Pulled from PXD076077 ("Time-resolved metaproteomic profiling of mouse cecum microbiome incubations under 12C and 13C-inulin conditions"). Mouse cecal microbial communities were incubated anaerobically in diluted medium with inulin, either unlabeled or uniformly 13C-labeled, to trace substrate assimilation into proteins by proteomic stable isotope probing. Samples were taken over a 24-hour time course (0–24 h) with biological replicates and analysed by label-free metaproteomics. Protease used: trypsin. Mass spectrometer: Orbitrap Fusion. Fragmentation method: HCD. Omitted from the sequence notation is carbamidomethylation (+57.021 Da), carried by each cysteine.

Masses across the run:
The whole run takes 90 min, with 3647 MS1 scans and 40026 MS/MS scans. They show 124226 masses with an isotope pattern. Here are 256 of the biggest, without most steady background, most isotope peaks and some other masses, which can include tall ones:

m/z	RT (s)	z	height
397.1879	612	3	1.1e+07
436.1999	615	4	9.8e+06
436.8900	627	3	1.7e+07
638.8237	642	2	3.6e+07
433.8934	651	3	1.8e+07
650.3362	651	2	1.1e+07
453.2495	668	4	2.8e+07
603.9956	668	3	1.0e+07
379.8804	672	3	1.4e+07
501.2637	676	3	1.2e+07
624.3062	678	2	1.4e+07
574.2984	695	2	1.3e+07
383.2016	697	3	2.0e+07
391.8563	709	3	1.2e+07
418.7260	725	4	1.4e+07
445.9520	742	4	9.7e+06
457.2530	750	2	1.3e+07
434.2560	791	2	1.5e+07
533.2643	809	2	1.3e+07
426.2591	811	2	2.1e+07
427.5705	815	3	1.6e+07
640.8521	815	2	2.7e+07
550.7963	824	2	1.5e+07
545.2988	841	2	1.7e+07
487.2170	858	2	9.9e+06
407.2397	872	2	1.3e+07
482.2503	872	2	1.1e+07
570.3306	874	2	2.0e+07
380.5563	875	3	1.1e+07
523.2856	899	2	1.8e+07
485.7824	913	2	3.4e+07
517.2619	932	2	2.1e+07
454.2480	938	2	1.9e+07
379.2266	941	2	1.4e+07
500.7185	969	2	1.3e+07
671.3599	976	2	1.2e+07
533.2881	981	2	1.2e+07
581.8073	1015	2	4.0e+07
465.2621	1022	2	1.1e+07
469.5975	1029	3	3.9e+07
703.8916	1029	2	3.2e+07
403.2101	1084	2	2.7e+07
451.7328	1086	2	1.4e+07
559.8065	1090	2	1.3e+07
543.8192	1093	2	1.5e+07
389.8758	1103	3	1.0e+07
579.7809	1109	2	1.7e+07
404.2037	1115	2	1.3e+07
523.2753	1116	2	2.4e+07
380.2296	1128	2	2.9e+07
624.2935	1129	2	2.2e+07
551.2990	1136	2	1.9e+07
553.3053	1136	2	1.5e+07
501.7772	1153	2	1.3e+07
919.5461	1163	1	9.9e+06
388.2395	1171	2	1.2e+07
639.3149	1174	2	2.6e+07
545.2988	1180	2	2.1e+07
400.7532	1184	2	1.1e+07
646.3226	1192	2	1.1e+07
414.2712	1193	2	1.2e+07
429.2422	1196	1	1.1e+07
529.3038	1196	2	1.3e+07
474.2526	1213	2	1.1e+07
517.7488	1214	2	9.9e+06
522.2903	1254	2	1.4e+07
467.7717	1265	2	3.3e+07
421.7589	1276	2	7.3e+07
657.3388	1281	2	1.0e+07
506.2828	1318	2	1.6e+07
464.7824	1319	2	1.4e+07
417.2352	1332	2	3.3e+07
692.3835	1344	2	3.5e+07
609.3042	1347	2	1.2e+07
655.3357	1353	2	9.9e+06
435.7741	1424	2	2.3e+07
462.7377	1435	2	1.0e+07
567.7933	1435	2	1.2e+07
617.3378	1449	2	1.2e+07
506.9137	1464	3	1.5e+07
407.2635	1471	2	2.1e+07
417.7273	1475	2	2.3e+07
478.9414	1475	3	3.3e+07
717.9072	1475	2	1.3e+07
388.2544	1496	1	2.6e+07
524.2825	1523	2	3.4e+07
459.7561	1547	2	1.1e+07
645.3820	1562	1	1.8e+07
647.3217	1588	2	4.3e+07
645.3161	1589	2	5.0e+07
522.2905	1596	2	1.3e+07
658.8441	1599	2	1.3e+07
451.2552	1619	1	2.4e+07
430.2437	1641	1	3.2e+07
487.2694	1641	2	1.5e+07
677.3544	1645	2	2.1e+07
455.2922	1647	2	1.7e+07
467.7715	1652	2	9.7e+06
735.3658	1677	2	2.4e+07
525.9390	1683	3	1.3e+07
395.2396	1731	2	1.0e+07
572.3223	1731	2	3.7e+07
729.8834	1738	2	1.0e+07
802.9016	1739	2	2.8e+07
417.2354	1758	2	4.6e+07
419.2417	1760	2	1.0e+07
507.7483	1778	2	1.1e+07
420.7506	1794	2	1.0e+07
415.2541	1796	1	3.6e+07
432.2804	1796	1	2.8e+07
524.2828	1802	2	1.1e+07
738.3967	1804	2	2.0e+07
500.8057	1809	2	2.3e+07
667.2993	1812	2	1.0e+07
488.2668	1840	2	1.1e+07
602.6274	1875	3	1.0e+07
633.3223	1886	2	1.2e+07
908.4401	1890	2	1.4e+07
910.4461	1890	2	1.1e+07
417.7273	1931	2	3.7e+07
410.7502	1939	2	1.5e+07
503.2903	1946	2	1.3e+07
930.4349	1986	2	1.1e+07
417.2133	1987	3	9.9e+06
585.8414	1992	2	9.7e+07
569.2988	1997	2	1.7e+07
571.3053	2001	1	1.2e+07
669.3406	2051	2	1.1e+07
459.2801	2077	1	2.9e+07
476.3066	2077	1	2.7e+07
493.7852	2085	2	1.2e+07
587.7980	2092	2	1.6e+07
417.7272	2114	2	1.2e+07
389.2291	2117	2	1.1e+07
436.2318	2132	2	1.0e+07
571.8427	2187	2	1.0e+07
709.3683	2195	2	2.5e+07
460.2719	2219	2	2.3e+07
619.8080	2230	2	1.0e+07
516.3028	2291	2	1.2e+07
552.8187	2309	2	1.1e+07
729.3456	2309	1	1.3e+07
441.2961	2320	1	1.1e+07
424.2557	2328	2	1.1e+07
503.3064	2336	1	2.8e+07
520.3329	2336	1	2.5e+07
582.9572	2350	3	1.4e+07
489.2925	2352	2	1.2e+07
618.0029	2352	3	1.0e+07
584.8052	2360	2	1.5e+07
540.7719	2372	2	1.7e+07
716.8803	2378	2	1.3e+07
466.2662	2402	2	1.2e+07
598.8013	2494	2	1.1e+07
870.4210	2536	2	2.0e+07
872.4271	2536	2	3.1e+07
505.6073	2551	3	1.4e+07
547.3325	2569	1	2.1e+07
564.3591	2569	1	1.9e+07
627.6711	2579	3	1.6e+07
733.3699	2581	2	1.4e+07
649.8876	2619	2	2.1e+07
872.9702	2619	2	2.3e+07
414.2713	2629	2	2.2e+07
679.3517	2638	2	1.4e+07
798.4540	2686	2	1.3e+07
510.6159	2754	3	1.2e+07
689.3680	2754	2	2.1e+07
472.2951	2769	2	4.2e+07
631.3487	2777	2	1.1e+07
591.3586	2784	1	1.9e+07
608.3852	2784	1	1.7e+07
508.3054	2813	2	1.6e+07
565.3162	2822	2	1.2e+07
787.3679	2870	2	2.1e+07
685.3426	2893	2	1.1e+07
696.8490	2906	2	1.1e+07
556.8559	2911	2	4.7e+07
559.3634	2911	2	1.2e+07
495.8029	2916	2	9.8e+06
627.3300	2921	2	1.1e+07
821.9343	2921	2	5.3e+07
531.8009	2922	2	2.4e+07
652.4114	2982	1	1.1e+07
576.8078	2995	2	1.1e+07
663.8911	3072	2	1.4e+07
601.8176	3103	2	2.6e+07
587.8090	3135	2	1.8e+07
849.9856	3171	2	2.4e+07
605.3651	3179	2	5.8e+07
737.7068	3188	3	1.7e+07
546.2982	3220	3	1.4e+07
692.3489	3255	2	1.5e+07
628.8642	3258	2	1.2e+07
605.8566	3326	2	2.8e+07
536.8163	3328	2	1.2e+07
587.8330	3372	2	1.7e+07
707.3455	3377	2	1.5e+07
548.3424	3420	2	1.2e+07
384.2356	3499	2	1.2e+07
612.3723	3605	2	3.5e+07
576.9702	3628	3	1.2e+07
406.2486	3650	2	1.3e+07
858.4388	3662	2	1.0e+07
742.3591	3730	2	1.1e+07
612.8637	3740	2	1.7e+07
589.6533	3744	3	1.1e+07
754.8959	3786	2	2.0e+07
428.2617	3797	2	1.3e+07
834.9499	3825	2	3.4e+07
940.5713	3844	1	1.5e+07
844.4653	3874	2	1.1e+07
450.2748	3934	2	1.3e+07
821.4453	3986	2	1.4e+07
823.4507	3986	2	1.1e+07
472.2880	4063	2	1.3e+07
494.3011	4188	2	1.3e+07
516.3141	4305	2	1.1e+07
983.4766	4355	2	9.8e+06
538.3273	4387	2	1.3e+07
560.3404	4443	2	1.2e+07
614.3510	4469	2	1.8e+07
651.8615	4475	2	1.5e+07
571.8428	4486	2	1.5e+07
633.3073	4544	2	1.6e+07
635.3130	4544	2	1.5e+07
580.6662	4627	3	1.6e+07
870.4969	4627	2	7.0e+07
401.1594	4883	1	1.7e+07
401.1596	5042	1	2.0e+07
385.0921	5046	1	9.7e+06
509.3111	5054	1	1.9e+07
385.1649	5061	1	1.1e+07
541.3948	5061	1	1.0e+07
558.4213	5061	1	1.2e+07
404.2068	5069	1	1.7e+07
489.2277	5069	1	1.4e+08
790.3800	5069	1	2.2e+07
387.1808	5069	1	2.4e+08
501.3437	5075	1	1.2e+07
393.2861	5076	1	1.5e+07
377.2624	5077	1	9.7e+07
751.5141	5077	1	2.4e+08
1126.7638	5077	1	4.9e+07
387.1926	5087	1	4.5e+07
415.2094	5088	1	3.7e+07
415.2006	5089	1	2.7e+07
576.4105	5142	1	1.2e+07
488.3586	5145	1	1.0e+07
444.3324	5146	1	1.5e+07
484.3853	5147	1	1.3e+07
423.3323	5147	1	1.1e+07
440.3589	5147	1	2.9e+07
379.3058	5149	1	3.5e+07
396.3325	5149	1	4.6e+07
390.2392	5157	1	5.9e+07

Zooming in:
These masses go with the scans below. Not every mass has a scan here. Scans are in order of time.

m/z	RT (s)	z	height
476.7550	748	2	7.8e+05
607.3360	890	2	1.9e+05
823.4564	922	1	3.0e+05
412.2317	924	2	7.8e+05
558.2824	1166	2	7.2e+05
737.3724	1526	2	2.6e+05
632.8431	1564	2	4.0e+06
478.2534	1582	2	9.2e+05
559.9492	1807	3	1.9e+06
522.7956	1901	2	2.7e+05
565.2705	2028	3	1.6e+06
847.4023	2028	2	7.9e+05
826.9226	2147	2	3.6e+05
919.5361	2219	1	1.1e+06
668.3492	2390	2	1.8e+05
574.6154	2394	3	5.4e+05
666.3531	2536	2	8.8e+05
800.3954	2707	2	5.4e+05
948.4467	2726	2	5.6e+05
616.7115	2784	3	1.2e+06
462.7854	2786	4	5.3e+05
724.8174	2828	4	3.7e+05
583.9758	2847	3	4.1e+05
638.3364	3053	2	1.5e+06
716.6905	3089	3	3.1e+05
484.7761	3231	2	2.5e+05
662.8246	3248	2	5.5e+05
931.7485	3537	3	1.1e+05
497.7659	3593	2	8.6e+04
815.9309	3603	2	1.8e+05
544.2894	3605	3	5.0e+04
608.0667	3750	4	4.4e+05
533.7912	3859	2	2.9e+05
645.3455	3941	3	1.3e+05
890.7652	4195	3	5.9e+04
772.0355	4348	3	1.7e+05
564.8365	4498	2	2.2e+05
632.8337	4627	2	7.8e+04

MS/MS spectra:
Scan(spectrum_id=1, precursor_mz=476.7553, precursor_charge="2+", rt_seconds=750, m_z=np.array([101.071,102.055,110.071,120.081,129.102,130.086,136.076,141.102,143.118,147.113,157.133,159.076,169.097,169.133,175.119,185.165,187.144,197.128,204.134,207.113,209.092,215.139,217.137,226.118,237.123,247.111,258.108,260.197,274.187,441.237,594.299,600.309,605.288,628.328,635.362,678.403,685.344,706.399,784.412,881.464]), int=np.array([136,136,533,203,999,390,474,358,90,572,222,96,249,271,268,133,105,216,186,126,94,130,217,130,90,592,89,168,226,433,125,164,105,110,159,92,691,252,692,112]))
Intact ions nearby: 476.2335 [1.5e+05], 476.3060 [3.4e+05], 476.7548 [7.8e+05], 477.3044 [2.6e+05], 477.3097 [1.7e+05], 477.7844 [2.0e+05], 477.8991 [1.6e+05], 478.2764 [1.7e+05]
Peak identities:
247.111 y2
628.328 y5
685.344 y6
784.412 y7
881.464 y8
441.237 y8^2+
169.097 b2
706.399 b7
141.102 a2
678.403 a7
635.362 internal PVGRPQ
101.071 imm Q
Peptide call: APVGRPQPM (99%)

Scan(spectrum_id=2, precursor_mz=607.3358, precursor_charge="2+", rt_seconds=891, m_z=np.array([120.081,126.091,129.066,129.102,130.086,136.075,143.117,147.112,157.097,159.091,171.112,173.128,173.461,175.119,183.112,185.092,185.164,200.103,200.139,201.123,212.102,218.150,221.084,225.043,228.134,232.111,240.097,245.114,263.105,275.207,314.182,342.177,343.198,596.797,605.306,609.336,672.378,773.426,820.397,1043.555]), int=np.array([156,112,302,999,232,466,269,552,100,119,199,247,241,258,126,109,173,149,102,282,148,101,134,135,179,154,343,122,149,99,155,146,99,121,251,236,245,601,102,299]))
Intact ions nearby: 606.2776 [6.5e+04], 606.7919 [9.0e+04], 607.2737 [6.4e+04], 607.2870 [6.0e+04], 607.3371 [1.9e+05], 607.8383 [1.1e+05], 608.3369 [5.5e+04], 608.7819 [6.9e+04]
Peak identities:
175.119 y1
672.378 y7
773.426 y8
1043.555 y12
171.112 b2
228.134 b3
342.177 b5
143.117 a2
200.139 a3
314.182 a5
200.103 internal AGA
Peptide call: VAGGGVTGQAGAIR (90%)

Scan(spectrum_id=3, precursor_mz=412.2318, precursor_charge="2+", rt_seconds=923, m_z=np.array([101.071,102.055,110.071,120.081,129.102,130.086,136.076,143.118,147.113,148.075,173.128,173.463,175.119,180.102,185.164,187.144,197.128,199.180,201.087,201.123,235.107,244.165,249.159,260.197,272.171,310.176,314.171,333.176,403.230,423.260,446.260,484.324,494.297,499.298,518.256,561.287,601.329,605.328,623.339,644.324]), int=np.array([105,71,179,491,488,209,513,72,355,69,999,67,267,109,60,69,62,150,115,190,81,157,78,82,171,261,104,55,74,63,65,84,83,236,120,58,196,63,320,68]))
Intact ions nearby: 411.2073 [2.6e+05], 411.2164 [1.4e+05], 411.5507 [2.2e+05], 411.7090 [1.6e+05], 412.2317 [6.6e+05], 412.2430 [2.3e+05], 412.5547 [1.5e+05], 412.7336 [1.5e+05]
Peak identities:
147.113 y1
310.176 y2
423.260 y3
494.297 y4
623.339 y5
201.123 b2
129.102 y1-H2O
130.086 y1-NH3
605.328 y5-H2O
173.128 a2
403.230 prec-H2O^2+
201.087 internal EA
314.171 internal EAL
102.055 imm E
136.076 imm Y
Peptide call: TVEALYK (90%)

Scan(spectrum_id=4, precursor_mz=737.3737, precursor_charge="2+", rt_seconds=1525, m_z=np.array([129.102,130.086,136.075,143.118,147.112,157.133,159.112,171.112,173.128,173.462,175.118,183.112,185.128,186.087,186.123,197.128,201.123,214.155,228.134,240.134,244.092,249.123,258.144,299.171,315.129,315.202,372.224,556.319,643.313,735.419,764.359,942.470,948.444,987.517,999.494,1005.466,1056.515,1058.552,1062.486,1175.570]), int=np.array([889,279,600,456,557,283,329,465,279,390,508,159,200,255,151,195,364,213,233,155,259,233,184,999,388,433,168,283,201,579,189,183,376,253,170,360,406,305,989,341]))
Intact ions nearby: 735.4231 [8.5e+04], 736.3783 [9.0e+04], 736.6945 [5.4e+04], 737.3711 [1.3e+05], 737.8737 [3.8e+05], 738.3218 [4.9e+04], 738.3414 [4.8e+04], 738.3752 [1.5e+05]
Peak identities:
147.112 y1
764.359 y7
948.444 y9
1005.466 y10
1062.486 y11
1175.570 y12
171.112 b2
299.171 b3
129.102 y1-H2O
130.086 y1-NH3
258.144 y2-H2O
643.313 y13-H2O^2+
143.118 a2
228.134 internal IGG
Peptide call: AVQIGGPSGGCLTEK (90%)

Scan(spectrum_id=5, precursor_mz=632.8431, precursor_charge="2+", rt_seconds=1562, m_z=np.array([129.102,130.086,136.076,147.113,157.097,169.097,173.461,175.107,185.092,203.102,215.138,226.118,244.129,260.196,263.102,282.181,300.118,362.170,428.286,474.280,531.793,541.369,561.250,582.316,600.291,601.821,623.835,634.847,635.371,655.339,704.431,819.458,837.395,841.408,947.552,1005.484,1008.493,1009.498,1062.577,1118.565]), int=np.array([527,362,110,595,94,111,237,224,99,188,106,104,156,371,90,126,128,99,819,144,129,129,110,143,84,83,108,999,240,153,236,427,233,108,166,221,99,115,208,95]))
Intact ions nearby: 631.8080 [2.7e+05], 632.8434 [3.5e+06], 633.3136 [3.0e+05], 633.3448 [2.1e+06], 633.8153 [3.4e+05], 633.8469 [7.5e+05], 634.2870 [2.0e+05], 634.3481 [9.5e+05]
Peak identities:
147.113 y1
260.196 y2
428.286 y4
541.369 y5
704.431 y6
819.458 y7
947.552 y8
474.280 y8^2+
1062.577 y9
531.793 y9^2+
582.316 y10^2+
203.102 b2
561.250 b5
837.395 b7
1005.484 b9
1118.565 b10
129.102 y1-H2O
130.086 y1-NH3
185.092 b2-H2O
300.118 b3-H2O
175.107 a2
623.835 prec-H2O^2+
169.097 internal PA
244.129 internal DK
282.181 internal LPA
136.076 imm Y
Peptide call: TTDKDYLPAIK (99%)

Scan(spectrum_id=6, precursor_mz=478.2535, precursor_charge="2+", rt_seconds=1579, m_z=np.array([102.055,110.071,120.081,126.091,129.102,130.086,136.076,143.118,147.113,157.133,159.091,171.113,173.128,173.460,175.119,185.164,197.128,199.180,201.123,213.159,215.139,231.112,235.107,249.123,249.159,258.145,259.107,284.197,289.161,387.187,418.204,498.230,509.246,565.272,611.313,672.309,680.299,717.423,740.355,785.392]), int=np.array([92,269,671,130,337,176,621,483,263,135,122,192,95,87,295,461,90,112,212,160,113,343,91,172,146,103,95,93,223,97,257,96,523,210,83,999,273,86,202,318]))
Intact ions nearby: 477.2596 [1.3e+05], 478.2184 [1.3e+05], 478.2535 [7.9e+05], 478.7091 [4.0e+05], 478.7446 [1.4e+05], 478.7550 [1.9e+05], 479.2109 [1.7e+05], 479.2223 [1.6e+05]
Peak identities:
175.119 y1
509.246 y4
672.309 y5
785.392 y6
171.113 b2
284.197 b3
143.118 a2
136.076 imm Y
Peptide call: GLIYGNYR (90%)

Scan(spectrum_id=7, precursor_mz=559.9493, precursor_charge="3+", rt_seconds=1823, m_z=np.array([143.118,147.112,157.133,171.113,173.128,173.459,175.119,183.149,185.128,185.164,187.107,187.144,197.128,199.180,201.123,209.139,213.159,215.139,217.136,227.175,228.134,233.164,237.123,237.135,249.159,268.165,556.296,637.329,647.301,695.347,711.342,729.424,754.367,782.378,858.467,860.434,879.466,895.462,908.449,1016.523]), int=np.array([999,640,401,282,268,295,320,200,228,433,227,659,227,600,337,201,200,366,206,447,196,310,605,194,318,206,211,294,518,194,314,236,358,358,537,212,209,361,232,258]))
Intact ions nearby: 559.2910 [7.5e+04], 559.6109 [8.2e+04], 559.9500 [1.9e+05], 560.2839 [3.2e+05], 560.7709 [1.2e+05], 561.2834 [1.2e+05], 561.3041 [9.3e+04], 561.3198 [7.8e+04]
Peak identities:
147.112 y1
647.301 y11^2+
754.367 y13^2+
171.113 b2
143.118 a2
Peptide call: GITISTAHVEYETEK (60%)

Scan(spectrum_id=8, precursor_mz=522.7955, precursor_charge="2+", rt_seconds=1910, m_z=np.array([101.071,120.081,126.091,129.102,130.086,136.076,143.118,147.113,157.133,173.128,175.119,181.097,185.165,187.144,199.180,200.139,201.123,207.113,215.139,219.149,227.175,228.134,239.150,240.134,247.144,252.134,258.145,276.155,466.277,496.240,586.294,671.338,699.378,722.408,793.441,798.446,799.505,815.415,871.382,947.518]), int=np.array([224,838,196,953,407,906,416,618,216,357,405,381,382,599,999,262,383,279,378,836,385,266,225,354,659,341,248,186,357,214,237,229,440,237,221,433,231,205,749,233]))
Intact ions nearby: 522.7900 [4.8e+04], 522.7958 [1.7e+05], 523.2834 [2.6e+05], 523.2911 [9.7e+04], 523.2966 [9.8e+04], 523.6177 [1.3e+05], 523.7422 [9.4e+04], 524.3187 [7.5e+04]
Peak identities:
175.119 y1
586.294 y5
699.378 y6
798.446 y7
247.144 b2
219.149 a2
120.081 imm F
Peptide call: VFVLEANPR (99%)

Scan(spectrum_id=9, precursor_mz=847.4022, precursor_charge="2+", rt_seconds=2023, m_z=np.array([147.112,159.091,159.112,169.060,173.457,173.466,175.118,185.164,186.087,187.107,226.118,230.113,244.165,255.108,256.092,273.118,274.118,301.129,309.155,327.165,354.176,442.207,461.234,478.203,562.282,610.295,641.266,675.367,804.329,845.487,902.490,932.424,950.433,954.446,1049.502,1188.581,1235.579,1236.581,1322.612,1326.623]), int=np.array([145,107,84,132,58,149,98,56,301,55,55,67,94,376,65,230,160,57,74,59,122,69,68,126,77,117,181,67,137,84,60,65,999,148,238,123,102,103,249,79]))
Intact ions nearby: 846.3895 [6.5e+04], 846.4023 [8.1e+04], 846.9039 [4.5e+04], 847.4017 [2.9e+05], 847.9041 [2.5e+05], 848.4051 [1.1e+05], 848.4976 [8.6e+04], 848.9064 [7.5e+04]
Peak identities:
147.112 y1
610.295 y4
950.433 y7
1049.502 y8
1235.579 y9
1322.612 y10
186.087 b2
273.118 b3
932.424 y7-H2O
169.060 b2-NH3
255.108 b3-H2O
256.092 b3-NH3
354.176 b4-H2O
159.112 internal SV-CO
187.107 internal SV
274.118 internal SW
301.129 internal HY
478.203 internal PNEH
641.266 internal PNEHY
804.329 internal PNEHYY
159.091 imm W
1236.581 y9 isotope
Peptide call: GQSVSWVPNEHYYK (99%)

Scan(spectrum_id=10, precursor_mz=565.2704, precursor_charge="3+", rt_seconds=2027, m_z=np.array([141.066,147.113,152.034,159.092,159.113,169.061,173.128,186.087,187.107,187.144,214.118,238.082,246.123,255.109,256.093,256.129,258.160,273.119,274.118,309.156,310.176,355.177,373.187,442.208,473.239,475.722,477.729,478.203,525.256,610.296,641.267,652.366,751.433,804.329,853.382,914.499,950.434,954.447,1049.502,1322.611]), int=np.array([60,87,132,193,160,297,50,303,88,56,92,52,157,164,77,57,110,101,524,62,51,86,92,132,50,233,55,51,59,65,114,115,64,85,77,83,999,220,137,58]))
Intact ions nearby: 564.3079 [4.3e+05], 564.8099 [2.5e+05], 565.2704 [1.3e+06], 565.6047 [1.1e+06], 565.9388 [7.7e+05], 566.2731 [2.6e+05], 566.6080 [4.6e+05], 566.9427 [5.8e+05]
The same neutral mass as scan 9, in a different charge state and at about the same time. Shared peaks include that scan's b2, b3, y1, y4, y7, y8 and y10.
Peak identities:
147.113 y1
310.176 y2
473.239 y3
610.296 y4
853.382 y6
950.434 y7
475.722 y7^2+
1049.502 y8
525.256 y8^2+
1322.611 y10
186.087 b2
273.119 b3
169.061 b2-NH3
255.109 b3-H2O
256.093 b3-NH3
159.113 internal SV-CO
187.107 internal SV
246.123 internal SW-CO
274.118 internal SW
355.177 internal VSW-H2O
373.187 internal VSW
478.203 internal PNEH
641.267 internal PNEHY
804.329 internal PNEHYY
159.092 imm W
Peptide call: GQSVSWVPNEHYYK (99%)

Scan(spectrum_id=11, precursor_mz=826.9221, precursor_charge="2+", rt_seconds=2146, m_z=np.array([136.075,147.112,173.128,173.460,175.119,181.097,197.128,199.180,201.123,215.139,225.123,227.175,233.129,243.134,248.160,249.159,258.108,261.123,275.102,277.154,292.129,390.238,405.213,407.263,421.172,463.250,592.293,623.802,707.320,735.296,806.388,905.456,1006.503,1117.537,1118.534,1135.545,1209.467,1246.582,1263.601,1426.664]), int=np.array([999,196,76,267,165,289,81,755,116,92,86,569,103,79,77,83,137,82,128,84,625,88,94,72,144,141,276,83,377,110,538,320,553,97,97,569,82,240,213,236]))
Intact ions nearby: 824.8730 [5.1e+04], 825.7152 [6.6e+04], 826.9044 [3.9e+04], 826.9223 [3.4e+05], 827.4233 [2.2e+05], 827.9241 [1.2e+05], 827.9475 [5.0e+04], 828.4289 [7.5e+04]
Peak identities:
147.112 y1
248.160 y2
463.250 y4
592.293 y5
707.320 y6
806.388 y7
905.456 y8
1006.503 y9
1135.545 y10
1263.601 y11
1426.664 y12
227.175 b2
390.238 b3
1117.537 y10-H2O
1246.582 y11-NH3
199.180 a2
173.128 internal TV-CO
201.123 internal TV
249.159 internal LY-CO
258.108 internal QE
277.154 internal LY
292.129 internal YQ
405.213 internal LYQ
421.172 internal YQE
136.075 imm Y
1118.534 y10-H2O isotope
Peptide call: LLYQETVVDENTTK (99%)

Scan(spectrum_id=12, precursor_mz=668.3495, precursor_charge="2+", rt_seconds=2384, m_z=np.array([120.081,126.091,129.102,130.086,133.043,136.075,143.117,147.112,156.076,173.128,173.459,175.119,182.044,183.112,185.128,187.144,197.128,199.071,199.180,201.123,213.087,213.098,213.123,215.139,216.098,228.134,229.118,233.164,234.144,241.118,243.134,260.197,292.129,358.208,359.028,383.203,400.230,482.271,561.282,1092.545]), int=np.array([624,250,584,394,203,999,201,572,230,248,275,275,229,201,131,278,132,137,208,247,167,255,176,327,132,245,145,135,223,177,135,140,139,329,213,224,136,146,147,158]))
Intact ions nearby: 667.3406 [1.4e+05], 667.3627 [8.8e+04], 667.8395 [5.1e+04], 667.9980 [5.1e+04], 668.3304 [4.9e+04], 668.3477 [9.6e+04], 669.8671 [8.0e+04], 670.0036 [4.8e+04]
Peak identities:
156.076 y1
213.098 y2
383.203 y4
482.271 y5
561.282 y11^2+
215.139 b2
197.128 b2-H2O
187.144 a2
Peptide call: LTPDEQGLVGIGH (85%)

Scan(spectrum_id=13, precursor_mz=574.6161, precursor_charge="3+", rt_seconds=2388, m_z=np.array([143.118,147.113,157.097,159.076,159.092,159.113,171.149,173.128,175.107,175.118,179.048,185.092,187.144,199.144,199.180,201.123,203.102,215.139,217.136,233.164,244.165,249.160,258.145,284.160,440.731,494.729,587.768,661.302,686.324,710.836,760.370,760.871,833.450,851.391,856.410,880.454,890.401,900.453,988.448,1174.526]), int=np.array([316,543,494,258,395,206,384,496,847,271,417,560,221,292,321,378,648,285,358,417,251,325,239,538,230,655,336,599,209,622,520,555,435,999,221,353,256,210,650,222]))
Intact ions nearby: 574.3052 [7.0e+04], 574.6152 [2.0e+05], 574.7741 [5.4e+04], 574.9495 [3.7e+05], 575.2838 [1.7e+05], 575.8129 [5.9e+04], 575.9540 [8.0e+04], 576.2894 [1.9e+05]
Peak identities:
147.113 y1
851.391 y8
988.448 y9
494.729 y9^2+
1174.526 y10
587.768 y10^2+
661.302 y11^2+
710.836 y12^2+
760.370 y13^2+
203.102 b2
258.145 y2-H2O
185.092 b2-H2O
284.160 b3-H2O
175.107 a2
159.076 internal TG
171.149 internal VV-CO
173.128 internal TV-CO
199.144 internal VV
201.123 internal TV
159.092 imm W
760.871 y13^2+ isotope
Peptide call: TTVVFWHGMTGTQEK (99%)

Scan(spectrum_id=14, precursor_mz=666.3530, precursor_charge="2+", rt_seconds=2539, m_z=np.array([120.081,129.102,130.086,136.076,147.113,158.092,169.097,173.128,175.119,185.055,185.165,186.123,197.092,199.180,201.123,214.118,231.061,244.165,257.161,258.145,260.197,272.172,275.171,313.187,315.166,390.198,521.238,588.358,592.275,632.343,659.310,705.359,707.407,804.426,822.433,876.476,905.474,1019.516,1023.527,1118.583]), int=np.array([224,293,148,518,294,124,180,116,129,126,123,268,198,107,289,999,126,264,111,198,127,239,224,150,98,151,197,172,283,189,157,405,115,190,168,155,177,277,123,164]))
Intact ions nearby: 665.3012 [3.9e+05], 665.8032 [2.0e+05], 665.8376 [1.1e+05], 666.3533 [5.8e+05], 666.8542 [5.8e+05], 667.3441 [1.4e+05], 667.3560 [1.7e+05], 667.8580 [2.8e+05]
Peak identities:
147.113 y1
275.171 y2
390.198 y3
521.238 y4
592.275 y5
705.359 y6
804.426 y7
905.474 y8
1019.516 y9
1118.583 y10
214.118 b2
313.187 b3
129.102 y1-H2O
130.086 y1-NH3
257.161 y2-H2O
258.145 y2-NH3
197.092 b2-NH3
186.123 a2
173.128 internal TV-CO
201.123 internal TV
315.166 internal VNT
Peptide call: VNVNTVLAMDQK (99%)

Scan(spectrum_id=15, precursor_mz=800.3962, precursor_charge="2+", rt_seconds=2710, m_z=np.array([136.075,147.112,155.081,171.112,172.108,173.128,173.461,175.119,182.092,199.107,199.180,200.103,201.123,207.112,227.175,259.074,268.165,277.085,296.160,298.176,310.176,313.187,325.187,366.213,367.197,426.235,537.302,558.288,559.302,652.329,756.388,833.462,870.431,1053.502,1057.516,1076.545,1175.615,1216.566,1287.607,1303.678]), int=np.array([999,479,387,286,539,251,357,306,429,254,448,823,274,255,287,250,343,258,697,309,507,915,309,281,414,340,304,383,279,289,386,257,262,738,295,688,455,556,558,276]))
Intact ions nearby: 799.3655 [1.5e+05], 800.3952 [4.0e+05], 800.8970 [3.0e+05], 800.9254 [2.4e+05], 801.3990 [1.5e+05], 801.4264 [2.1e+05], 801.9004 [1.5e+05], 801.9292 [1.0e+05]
Peak identities:
147.112 y1
310.176 y2
537.302 y4
652.329 y5
1053.502 y9
1216.566 y10
1287.607 y11
200.103 b2
313.187 b3
182.092 b2-H2O
296.160 b3-NH3
366.213 b4-H2O
367.197 b4-NH3
172.108 a2
136.075 imm Y
Peptide call: QAIAYGMNVDQVYK (99%)
Another precursor seems to contribute: TPVQVNEAAGFVVNR (2+), giving y1 175.119, b2 199.107, b3 298.176, b4 426.235, y8 833.462, y10 1076.545, y11 1175.615, y12 1303.678

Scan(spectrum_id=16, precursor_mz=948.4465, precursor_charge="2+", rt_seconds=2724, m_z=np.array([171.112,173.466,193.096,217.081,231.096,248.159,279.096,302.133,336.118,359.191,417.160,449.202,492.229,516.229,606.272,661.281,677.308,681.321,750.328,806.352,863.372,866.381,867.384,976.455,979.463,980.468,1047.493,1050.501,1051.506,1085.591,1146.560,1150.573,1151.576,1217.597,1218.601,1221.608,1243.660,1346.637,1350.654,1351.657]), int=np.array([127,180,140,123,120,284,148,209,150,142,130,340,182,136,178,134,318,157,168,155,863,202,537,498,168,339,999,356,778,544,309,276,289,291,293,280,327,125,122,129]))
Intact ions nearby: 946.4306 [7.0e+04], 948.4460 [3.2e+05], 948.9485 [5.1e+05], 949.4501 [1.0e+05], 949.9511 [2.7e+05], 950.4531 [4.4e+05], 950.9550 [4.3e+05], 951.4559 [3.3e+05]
Peak identities:
248.159 y2
492.229 y4
606.272 y5
677.308 y6
806.352 y7
863.372 y8
976.455 y9
1047.493 y10
1146.560 y11
1217.597 y12
1346.637 y13
171.112 b2
449.202 b4
750.328 b7
359.191 y3-H2O
661.281 b6-H2O
217.081 internal DT
231.096 internal TE
279.096 internal YD
302.133 internal TEA
336.118 internal GYD
417.160 internal DTEA
1218.601 y12 isotope
Peptide call: LGYDTEAVALGEANDETK (99%)

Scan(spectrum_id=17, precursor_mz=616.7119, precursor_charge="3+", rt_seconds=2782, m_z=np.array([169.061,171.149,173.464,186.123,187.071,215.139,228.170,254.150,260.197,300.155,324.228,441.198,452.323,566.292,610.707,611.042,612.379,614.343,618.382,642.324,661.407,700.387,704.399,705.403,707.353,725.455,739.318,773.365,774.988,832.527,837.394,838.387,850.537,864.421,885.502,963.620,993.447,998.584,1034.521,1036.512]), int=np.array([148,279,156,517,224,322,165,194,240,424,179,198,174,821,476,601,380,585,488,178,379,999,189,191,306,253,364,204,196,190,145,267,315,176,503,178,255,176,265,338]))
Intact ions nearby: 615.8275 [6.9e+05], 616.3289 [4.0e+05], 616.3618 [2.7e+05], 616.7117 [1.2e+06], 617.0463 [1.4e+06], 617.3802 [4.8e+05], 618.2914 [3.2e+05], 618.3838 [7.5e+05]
Peak identities:
260.197 y2
700.387 y6
885.502 y8
998.584 y9
661.407 y12^2+
725.455 y13^2+
774.988 y14^2+
187.071 b2
300.155 b3
850.537 b8
963.620 b9
169.061 b2-H2O
832.527 b8-H2O
610.707 prec-H2O^3+
611.042 prec-NH3^3+
186.123 internal GK
228.170 internal VK
324.228 internal PLL
441.198 internal PDEV
452.323 internal KPLL
Peptide call: EGIVKPLLLGKPDEVIK (99%)

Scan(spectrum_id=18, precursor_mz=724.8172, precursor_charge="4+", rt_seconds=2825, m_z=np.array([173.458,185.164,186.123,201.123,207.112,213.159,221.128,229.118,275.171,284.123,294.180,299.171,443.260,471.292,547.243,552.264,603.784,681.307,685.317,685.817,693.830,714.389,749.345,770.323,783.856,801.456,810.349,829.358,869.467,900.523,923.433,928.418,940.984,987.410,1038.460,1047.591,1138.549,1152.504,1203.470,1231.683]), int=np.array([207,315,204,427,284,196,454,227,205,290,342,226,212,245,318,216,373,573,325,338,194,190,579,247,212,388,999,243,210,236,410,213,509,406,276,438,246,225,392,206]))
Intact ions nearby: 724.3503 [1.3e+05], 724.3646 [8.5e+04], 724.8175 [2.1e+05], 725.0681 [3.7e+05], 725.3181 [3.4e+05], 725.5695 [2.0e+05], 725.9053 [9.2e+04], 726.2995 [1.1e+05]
Peak identities: none
Peptide call: no reliable match

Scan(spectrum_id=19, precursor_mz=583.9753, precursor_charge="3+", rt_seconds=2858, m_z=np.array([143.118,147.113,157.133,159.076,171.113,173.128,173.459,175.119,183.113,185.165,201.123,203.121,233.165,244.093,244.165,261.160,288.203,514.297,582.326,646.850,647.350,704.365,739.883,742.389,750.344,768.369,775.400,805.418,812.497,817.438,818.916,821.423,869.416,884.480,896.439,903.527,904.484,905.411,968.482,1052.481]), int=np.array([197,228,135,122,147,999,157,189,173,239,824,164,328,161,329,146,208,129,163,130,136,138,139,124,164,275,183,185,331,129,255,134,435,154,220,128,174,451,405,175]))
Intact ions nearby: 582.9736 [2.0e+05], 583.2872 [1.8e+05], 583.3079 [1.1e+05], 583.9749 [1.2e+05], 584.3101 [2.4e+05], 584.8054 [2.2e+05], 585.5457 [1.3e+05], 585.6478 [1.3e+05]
Peak identities:
175.119 y1
817.438 y7
646.850 y12^2+
739.883 y14^2+
775.400 y15^2+
818.916 y16^2+
201.123 b2
183.113 b2-H2O
173.128 a2
244.165 a3
647.350 y12^2+ isotope
Peptide call: ISAGEAGPLHLEADLTR (90%)

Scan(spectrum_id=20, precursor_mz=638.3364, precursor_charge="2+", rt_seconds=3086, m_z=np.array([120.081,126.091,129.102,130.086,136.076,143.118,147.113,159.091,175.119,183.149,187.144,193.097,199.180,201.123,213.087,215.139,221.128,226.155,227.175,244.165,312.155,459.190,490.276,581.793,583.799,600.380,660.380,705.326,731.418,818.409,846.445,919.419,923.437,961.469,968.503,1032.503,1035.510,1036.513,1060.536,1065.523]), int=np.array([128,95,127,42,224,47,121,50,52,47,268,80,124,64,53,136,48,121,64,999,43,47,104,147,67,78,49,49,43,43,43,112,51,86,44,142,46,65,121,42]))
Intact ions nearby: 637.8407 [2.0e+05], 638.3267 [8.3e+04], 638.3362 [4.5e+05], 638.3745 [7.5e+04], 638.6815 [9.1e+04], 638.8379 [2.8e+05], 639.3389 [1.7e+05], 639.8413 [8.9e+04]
Peak identities:
147.113 y1
244.165 y2
1065.523 y9
581.793 y10^2+
818.409 b7
1032.503 b9
129.102 y1-H2O
130.086 y1-NH3
226.155 y2-H2O
968.503 b9-CH4SO
183.149 a2
312.155 internal PDV
459.190 internal PDVM(+15.99)
705.326 internal PDVM(+15.99)FV
120.081 imm F
Peptide call: IPDVM(+15.99)FVVDPK (99%)

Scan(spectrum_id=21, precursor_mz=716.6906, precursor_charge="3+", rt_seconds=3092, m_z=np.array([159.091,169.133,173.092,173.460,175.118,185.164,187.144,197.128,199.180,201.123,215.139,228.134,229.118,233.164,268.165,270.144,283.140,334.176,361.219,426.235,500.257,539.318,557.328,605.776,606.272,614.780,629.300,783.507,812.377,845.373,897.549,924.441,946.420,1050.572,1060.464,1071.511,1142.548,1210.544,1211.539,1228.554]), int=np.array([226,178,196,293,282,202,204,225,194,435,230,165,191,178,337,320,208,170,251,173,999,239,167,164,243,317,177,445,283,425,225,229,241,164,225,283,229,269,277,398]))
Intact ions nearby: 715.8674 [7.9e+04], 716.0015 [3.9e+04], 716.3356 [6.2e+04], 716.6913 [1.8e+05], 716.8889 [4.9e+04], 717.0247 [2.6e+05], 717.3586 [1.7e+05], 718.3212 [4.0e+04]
Peak identities:
175.118 y1
500.257 y4
629.300 y5
845.373 y7
946.420 y8
1060.464 y9
1228.554 y11
614.780 y11^2+
173.092 b2
557.328 b6
1210.544 y11-H2O
605.776 y11-H2O^2+
606.272 y11-NH3^2+
268.165 b3-H2O
426.235 b5-H2O
539.318 b6-H2O
187.144 internal TL-CO
197.128 internal TL-H2O
201.123 internal IS
215.139 internal TL
283.140 internal PAN
1211.539 y11-H2O isotope
Peptide call: ATLTGLISYPANTESEPNNR (90%)

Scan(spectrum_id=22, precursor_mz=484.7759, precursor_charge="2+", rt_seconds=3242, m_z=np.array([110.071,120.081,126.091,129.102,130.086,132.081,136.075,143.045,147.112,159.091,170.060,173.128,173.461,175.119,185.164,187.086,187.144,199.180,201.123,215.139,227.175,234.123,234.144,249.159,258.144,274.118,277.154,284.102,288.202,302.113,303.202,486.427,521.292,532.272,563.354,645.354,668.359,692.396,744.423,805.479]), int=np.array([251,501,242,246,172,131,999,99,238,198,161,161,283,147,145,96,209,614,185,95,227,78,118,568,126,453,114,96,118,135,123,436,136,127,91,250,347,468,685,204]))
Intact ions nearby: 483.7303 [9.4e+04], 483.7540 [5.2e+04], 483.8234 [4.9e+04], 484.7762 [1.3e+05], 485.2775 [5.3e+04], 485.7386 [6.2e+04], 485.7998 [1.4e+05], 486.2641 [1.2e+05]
Peak identities:
147.112 y1
303.202 y3
563.354 y5
692.396 y6
805.479 y7
277.154 b2
129.102 y1-H2O
130.086 y1-NH3
249.159 a2
120.081 imm F
136.075 imm Y
Peptide call: YLEFLGVK (98%)

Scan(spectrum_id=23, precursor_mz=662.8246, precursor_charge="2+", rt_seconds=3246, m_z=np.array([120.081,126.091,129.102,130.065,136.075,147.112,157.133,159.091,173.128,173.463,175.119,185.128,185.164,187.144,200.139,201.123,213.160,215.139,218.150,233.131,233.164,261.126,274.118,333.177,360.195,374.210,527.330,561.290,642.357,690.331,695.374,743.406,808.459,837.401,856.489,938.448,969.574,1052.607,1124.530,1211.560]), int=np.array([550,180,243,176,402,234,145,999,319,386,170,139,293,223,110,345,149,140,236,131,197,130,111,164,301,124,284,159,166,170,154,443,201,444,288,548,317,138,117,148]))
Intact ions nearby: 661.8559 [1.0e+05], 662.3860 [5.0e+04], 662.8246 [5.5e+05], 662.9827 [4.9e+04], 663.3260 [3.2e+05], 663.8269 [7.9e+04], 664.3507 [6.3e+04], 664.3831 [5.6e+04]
Peak identities:
147.112 y1
218.150 y2
333.177 y3
561.290 y5
690.331 y6
837.401 y7
938.448 y8
1124.530 y9
1211.560 y10
201.123 b2
129.102 y1-H2O
200.139 y2-H2O
173.128 a2
274.118 internal SW
120.081 imm F
159.091 imm W
Peptide call: LSWTFEEVDAK (99%)

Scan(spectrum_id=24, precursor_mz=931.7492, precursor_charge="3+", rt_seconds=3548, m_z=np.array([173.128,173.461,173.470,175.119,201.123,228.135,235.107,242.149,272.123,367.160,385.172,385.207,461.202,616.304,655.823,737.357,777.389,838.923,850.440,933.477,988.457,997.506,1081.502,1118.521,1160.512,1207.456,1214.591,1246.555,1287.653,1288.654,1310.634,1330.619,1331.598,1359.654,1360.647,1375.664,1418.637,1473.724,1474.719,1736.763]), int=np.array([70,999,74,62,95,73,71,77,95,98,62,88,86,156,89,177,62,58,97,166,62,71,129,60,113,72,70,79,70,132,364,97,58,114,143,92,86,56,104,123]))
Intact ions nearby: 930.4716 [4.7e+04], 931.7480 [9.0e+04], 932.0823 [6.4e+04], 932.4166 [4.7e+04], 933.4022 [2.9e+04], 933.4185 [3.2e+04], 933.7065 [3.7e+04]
Peak identities:
737.357 y7
850.440 y8
997.506 y9
1310.634 y12
655.823 y12^2+
1207.456 b11
Peptide call: SSM(+15.99)QEAAQNDELYPSEFLGGQNAYK (90%)

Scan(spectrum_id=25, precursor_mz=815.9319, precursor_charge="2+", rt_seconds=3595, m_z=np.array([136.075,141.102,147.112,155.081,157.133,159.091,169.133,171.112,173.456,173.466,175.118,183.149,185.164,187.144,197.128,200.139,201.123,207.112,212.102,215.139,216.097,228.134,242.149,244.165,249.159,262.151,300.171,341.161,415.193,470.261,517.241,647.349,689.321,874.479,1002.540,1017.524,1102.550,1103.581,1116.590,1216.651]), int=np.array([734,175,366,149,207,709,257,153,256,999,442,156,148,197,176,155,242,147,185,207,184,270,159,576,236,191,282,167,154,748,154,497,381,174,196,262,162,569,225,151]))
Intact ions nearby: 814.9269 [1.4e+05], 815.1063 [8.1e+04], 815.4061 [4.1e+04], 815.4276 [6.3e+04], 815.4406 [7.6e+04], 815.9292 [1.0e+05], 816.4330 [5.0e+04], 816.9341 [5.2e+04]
Peak identities:
175.118 y1
647.349 y5
874.479 y7
1002.540 y8
1103.581 y9
1216.651 y10
415.193 b5
212.102 b3-H2O
Peptide call: GTANAITQNIPFIDR (90%)

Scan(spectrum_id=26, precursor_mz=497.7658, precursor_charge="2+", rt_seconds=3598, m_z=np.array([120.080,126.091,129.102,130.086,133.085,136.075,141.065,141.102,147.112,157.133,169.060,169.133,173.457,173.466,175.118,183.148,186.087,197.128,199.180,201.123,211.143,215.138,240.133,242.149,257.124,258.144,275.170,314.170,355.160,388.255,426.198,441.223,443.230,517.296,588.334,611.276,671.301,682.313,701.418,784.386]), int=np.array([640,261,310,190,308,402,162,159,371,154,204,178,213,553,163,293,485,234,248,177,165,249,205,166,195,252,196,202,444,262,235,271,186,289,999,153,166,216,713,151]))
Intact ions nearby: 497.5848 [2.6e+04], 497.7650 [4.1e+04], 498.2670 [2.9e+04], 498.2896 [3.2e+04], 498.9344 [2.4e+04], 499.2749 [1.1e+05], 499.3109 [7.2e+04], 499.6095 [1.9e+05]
Peak identities:
147.112 y1
671.301 y5
784.386 y6
441.223 y7^2+
211.143 b2
129.102 y1-H2O
130.086 y1-NH3
183.148 a2
120.080 imm F
Peptide call: LPIDFFDK (50%); LPLDFFDK (50%)
I/L variants: identical fragment masses.

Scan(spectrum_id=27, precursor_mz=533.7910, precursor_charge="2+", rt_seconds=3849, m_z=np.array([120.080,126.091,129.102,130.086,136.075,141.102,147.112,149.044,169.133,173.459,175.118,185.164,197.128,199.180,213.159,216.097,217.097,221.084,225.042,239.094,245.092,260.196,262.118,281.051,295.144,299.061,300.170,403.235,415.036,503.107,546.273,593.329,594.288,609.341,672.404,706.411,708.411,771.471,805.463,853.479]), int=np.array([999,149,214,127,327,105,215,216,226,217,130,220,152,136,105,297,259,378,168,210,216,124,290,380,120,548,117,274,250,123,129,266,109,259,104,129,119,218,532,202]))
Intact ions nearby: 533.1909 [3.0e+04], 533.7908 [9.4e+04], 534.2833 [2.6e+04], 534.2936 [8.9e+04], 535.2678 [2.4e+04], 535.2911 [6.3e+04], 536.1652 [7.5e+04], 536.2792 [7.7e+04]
Peak identities:
147.112 y1
260.196 y2
609.341 y5
708.411 y6
805.463 y7
403.235 y7^2+
262.118 b2
129.102 y1-H2O
130.086 y1-NH3
245.092 b2-NH3
546.273 internal PVMAF
120.080 imm F
Peptide call: FNPVMAFIK (99%)

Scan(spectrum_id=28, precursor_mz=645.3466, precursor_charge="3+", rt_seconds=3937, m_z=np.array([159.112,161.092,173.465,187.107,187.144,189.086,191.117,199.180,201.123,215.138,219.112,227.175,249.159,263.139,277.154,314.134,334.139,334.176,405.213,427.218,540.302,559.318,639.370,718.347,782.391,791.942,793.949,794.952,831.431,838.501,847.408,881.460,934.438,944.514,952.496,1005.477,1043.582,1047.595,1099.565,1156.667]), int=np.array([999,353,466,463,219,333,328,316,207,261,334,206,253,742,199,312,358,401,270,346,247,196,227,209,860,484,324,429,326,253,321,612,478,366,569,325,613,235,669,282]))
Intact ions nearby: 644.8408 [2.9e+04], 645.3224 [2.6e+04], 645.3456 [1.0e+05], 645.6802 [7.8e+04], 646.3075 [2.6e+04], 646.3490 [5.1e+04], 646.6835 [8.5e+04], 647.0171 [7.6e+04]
Peak identities:
718.347 y6
831.431 y7
944.514 y8
1043.582 y9
1156.667 y10
791.942 y14^2+
189.086 b2
334.139 b3-H2O
161.092 a2
314.134 internal PDT
427.218 internal PDTL
540.302 internal PDTLI
639.370 internal PDTLIV
Peptide call: TSYPDTLIVILDQDKGR (90%)

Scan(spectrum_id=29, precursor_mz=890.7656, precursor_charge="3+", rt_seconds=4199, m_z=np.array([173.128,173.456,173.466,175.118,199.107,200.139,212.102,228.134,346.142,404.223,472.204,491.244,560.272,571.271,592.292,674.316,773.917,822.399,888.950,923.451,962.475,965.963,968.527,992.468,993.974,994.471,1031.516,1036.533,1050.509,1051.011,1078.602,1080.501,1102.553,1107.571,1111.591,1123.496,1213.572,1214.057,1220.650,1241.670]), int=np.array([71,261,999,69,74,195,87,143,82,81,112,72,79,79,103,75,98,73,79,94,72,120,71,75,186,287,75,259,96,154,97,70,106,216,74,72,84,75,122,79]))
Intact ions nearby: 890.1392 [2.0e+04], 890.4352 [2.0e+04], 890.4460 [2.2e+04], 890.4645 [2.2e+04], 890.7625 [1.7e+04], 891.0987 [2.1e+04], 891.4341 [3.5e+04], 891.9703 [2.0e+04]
Peak identities: none
Peptide call: no reliable match

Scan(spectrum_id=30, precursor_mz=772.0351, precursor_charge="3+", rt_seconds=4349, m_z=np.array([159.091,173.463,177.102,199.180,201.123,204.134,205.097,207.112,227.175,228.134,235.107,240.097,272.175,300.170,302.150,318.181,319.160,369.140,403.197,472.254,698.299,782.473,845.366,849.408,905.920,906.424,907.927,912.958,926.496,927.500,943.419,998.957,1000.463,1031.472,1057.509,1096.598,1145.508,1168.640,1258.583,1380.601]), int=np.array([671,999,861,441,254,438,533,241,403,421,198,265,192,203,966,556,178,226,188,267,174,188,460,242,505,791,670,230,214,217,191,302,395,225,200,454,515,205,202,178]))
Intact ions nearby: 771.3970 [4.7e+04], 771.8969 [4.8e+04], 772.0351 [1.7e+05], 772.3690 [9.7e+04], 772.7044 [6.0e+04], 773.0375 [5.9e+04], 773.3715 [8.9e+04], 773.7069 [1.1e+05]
Peak identities:
204.134 y2
319.160 y3
905.920 y18^2+
998.957 y19^2+
205.097 b2
318.181 b3
300.170 b3-H2O
177.102 a2
228.134 internal GAV
159.091 imm W
906.424 y18^2+ isotope
Peptide call: GFLWGGAVAAHQLEGAWDEDGK (60%)

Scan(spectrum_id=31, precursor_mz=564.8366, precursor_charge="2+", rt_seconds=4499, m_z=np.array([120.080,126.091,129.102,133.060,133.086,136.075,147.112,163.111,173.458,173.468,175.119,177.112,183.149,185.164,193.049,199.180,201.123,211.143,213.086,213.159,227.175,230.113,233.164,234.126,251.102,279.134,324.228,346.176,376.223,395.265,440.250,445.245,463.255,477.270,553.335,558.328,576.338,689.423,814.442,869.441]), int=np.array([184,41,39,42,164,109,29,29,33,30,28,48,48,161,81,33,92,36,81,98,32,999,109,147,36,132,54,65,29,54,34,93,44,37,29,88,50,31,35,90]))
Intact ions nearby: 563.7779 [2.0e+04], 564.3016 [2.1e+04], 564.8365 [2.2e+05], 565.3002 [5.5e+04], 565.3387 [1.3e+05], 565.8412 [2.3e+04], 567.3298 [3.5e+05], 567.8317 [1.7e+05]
Peak identities:
133.060 y1
230.113 y2
440.250 y4
553.335 y5
213.159 b2
376.223 b3
463.255 b4
576.338 b5
689.423 b6
213.086 y2-NH3
445.245 b4-H2O
558.328 b5-H2O
185.164 a2
183.149 internal LP-CO
199.180 internal IL-CO
201.123 internal SI
211.143 internal LP
227.175 internal IL
251.102 internal YS
324.228 internal ILP
477.270 internal YSIL
136.075 imm Y
Peptide call: LVYSILPIPN (50%); LVYSLLPIPN (50%)
I/L variants: identical fragment masses.

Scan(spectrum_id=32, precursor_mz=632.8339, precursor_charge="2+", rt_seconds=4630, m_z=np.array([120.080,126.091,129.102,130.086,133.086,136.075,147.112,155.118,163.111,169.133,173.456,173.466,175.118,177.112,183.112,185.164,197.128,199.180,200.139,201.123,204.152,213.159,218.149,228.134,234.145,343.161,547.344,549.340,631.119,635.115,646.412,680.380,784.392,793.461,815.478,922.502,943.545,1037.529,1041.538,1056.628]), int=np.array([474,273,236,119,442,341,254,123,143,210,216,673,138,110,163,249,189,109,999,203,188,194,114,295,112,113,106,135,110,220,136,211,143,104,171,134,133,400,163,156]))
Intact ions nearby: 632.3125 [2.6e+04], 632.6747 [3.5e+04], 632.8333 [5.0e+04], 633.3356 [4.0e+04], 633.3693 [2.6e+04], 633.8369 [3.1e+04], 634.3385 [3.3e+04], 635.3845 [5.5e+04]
Peak identities:
147.112 y1
218.149 y2
549.340 y5
680.380 y6
793.461 y7
922.502 y8
1037.529 y9
228.134 b2
343.161 b3
129.102 y1-H2O
130.086 y1-NH3
201.123 y2-NH3
200.139 a2
120.080 imm F
Peptide call: NLDELMAFLAK (99%)

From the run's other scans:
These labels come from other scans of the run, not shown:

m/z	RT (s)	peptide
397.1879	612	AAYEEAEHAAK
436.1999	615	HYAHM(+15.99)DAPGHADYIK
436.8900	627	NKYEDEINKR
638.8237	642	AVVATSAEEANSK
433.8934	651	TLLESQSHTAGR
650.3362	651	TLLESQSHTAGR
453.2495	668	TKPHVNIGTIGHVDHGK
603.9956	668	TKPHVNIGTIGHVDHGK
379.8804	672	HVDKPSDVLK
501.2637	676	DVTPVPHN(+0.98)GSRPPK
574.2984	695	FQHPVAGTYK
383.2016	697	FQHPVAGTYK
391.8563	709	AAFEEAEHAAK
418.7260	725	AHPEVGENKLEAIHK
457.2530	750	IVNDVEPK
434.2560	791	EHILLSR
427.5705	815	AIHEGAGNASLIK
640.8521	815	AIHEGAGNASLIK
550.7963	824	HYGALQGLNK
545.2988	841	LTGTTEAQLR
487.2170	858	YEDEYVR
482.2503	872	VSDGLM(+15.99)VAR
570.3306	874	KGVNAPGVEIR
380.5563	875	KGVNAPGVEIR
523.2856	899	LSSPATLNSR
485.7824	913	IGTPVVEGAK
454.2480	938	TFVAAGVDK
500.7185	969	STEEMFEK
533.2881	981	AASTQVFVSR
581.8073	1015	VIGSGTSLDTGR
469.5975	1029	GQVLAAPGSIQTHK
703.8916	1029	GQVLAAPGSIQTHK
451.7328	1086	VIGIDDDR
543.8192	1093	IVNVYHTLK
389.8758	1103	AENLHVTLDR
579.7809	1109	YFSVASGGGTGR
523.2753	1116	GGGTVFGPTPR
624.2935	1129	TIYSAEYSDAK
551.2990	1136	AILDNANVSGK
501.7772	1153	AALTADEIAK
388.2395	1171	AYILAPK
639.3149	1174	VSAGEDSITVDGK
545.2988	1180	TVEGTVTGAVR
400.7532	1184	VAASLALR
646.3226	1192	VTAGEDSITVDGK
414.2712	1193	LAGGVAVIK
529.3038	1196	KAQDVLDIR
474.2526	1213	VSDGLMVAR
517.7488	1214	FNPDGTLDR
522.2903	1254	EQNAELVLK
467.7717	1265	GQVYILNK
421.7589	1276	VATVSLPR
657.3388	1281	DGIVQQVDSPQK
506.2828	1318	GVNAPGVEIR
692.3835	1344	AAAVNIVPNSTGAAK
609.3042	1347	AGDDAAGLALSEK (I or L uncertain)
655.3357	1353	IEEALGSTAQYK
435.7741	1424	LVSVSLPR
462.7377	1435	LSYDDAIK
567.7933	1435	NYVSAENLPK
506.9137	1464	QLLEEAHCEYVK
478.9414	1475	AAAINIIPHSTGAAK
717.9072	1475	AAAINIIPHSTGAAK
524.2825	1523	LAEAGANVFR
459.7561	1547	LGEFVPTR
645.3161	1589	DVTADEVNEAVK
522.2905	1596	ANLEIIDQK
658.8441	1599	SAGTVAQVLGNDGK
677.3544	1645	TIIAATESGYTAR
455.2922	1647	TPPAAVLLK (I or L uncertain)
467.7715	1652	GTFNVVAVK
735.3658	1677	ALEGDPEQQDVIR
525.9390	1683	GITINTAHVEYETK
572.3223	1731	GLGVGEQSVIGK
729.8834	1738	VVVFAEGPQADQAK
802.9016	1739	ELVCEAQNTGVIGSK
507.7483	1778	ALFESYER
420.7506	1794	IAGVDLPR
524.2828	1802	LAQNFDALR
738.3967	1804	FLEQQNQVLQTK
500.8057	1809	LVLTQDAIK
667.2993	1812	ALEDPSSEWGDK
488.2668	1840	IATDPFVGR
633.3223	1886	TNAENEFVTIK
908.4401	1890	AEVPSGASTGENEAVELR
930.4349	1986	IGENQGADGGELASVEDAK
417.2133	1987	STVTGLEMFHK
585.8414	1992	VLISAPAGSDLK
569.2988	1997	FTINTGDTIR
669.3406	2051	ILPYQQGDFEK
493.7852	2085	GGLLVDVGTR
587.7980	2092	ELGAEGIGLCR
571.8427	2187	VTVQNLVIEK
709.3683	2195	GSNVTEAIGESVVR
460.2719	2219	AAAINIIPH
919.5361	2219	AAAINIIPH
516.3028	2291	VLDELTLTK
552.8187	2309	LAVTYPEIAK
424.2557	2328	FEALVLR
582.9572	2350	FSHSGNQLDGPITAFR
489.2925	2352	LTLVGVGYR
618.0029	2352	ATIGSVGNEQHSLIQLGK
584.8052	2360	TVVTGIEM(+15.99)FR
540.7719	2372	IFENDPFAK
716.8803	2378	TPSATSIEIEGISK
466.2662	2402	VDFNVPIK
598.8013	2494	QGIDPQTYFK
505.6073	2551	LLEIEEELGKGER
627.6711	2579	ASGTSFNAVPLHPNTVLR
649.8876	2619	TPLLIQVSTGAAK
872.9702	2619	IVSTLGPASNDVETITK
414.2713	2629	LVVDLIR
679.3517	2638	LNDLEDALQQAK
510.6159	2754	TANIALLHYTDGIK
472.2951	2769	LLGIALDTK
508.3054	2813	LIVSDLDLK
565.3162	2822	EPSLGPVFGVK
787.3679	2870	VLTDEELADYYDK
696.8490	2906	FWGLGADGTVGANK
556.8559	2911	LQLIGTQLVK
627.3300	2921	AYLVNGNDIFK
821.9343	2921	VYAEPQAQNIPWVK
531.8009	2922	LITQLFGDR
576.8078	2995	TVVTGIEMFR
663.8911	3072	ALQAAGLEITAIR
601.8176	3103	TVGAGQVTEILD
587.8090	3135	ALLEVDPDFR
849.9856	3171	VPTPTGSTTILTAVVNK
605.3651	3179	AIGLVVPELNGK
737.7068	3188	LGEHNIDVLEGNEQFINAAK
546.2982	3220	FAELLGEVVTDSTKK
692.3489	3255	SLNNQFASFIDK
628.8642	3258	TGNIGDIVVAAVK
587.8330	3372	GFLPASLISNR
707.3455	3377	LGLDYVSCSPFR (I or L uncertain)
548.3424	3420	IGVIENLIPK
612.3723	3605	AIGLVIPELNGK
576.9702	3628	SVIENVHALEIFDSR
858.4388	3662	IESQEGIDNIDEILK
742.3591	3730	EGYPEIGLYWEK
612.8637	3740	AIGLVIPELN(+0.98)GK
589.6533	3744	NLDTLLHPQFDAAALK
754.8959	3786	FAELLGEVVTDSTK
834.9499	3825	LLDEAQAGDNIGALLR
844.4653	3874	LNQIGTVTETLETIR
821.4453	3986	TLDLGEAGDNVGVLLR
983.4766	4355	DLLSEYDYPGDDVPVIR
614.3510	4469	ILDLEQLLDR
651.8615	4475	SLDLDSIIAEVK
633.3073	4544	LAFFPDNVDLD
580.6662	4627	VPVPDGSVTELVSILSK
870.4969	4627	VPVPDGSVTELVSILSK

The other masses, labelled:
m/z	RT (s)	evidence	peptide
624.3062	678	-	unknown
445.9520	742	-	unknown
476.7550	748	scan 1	APVGRPQPM
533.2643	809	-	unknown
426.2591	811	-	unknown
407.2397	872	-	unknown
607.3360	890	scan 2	VAGGGVTGQAGAIR
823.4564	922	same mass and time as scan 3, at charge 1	TVEALYK
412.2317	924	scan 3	TVEALYK
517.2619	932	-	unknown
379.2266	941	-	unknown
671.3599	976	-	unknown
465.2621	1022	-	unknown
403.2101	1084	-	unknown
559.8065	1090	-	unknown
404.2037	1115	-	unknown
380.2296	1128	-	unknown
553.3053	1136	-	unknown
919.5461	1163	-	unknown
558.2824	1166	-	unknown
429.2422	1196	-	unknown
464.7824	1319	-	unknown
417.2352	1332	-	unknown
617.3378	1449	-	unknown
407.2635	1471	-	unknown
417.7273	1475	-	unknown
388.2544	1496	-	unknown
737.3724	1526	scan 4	AVQIGGPSGGCLTEK
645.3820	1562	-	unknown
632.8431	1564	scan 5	TTDKDYLPAIK
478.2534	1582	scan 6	GLIYGNYR
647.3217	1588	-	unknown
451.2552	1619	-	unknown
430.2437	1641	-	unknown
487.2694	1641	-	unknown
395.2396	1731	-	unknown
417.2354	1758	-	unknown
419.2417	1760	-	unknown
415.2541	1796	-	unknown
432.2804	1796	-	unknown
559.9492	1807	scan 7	GITISTAHVEYETEK (uncertain)
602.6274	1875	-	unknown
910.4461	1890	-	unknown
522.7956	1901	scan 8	VFVLEANPR
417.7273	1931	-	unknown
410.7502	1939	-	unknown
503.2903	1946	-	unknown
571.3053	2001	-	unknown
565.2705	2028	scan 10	GQSVSWVPNEHYYK
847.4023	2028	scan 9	GQSVSWVPNEHYYK
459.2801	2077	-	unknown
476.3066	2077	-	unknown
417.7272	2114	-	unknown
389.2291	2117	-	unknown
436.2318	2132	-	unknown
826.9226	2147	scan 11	LLYQETVVDENTTK
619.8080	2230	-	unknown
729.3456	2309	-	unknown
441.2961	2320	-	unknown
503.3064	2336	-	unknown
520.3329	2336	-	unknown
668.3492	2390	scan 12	LTPDEQGLVGIGH
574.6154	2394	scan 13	TTVVFWHGMTGTQEK
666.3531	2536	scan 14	VNVNTVLAMDQK
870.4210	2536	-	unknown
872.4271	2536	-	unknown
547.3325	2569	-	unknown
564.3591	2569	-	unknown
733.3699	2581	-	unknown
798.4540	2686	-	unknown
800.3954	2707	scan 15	QAIAYGMNVDQVYK
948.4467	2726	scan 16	LGYDTEAVALGEANDETK
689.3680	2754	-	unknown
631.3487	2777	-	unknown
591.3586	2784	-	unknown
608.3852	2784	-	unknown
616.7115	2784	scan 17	EGIVKPLLLGKPDEVIK
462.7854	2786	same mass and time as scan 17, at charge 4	EGIVKPLLLGKPDEVIK
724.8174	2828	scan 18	unknown
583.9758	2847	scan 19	ISAGEAGPLHLEADLTR
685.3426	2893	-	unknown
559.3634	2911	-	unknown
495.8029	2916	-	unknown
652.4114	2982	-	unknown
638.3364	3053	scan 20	IPDVM(+15.99)FVVDPK
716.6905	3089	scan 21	ATLTGLISYPANTESEPNNR
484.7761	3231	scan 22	YLEFLGVK
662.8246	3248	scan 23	LSWTFEEVDAK
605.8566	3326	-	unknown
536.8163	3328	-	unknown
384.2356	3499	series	probably an ethoxylated polymer, in a series 44.026 Da apart in neutral mass
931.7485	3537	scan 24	SSM(+15.99)QEAAQNDELYPSEFLGGQNAYK
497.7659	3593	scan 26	LPIDFFDK (I or L uncertain)
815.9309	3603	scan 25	GTANAITQNIPFIDR
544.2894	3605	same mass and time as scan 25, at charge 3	GTANAITQNIPFIDR
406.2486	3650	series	probably an ethoxylated polymer, in a series 44.026 Da apart in neutral mass
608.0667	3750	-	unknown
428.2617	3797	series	probably an ethoxylated polymer, in a series 44.026 Da apart in neutral mass
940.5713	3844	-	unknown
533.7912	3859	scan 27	FNPVMAFIK
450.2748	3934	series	probably an ethoxylated polymer, in a series 44.026 Da apart in neutral mass
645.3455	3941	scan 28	TSYPDTLIVILDQDKGR
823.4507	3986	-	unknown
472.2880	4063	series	probably an ethoxylated polymer, in a series 44.026 Da apart in neutral mass
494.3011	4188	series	probably an ethoxylated polymer, in a series 44.026 Da apart in neutral mass
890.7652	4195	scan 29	unknown
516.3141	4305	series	probably an ethoxylated polymer, in a series 44.026 Da apart in neutral mass
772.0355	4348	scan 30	GFLWGGAVAAHQLEGAWDEDGK (uncertain)
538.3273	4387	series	probably an ethoxylated polymer, in a series 44.026 Da apart in neutral mass
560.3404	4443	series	probably an ethoxylated polymer, in a series 44.026 Da apart in neutral mass
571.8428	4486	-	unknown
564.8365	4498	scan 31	LVYSILPIPN (I or L uncertain)
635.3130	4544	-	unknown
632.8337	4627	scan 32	NLDELMAFLAK
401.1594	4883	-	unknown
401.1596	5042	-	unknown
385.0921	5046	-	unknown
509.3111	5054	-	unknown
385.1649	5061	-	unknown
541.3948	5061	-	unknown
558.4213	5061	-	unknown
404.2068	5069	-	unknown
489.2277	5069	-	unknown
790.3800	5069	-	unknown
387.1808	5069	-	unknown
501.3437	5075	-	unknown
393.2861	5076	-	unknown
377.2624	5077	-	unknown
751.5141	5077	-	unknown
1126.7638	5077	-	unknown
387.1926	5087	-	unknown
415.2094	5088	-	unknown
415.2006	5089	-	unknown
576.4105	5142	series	probably an ethoxylated polymer, in a series 44.026 Da apart in neutral mass
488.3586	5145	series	probably an ethoxylated polymer, in a series 44.026 Da apart in neutral mass
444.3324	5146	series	probably an ethoxylated polymer, in a series 44.026 Da apart in neutral mass
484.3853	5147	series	probably an ethoxylated polymer, in a series 44.026 Da apart in neutral mass
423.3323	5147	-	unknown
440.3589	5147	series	probably an ethoxylated polymer, in a series 44.026 Da apart in neutral mass
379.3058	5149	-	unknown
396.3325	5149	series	probably an ethoxylated polymer, in a series 44.026 Da apart in neutral mass
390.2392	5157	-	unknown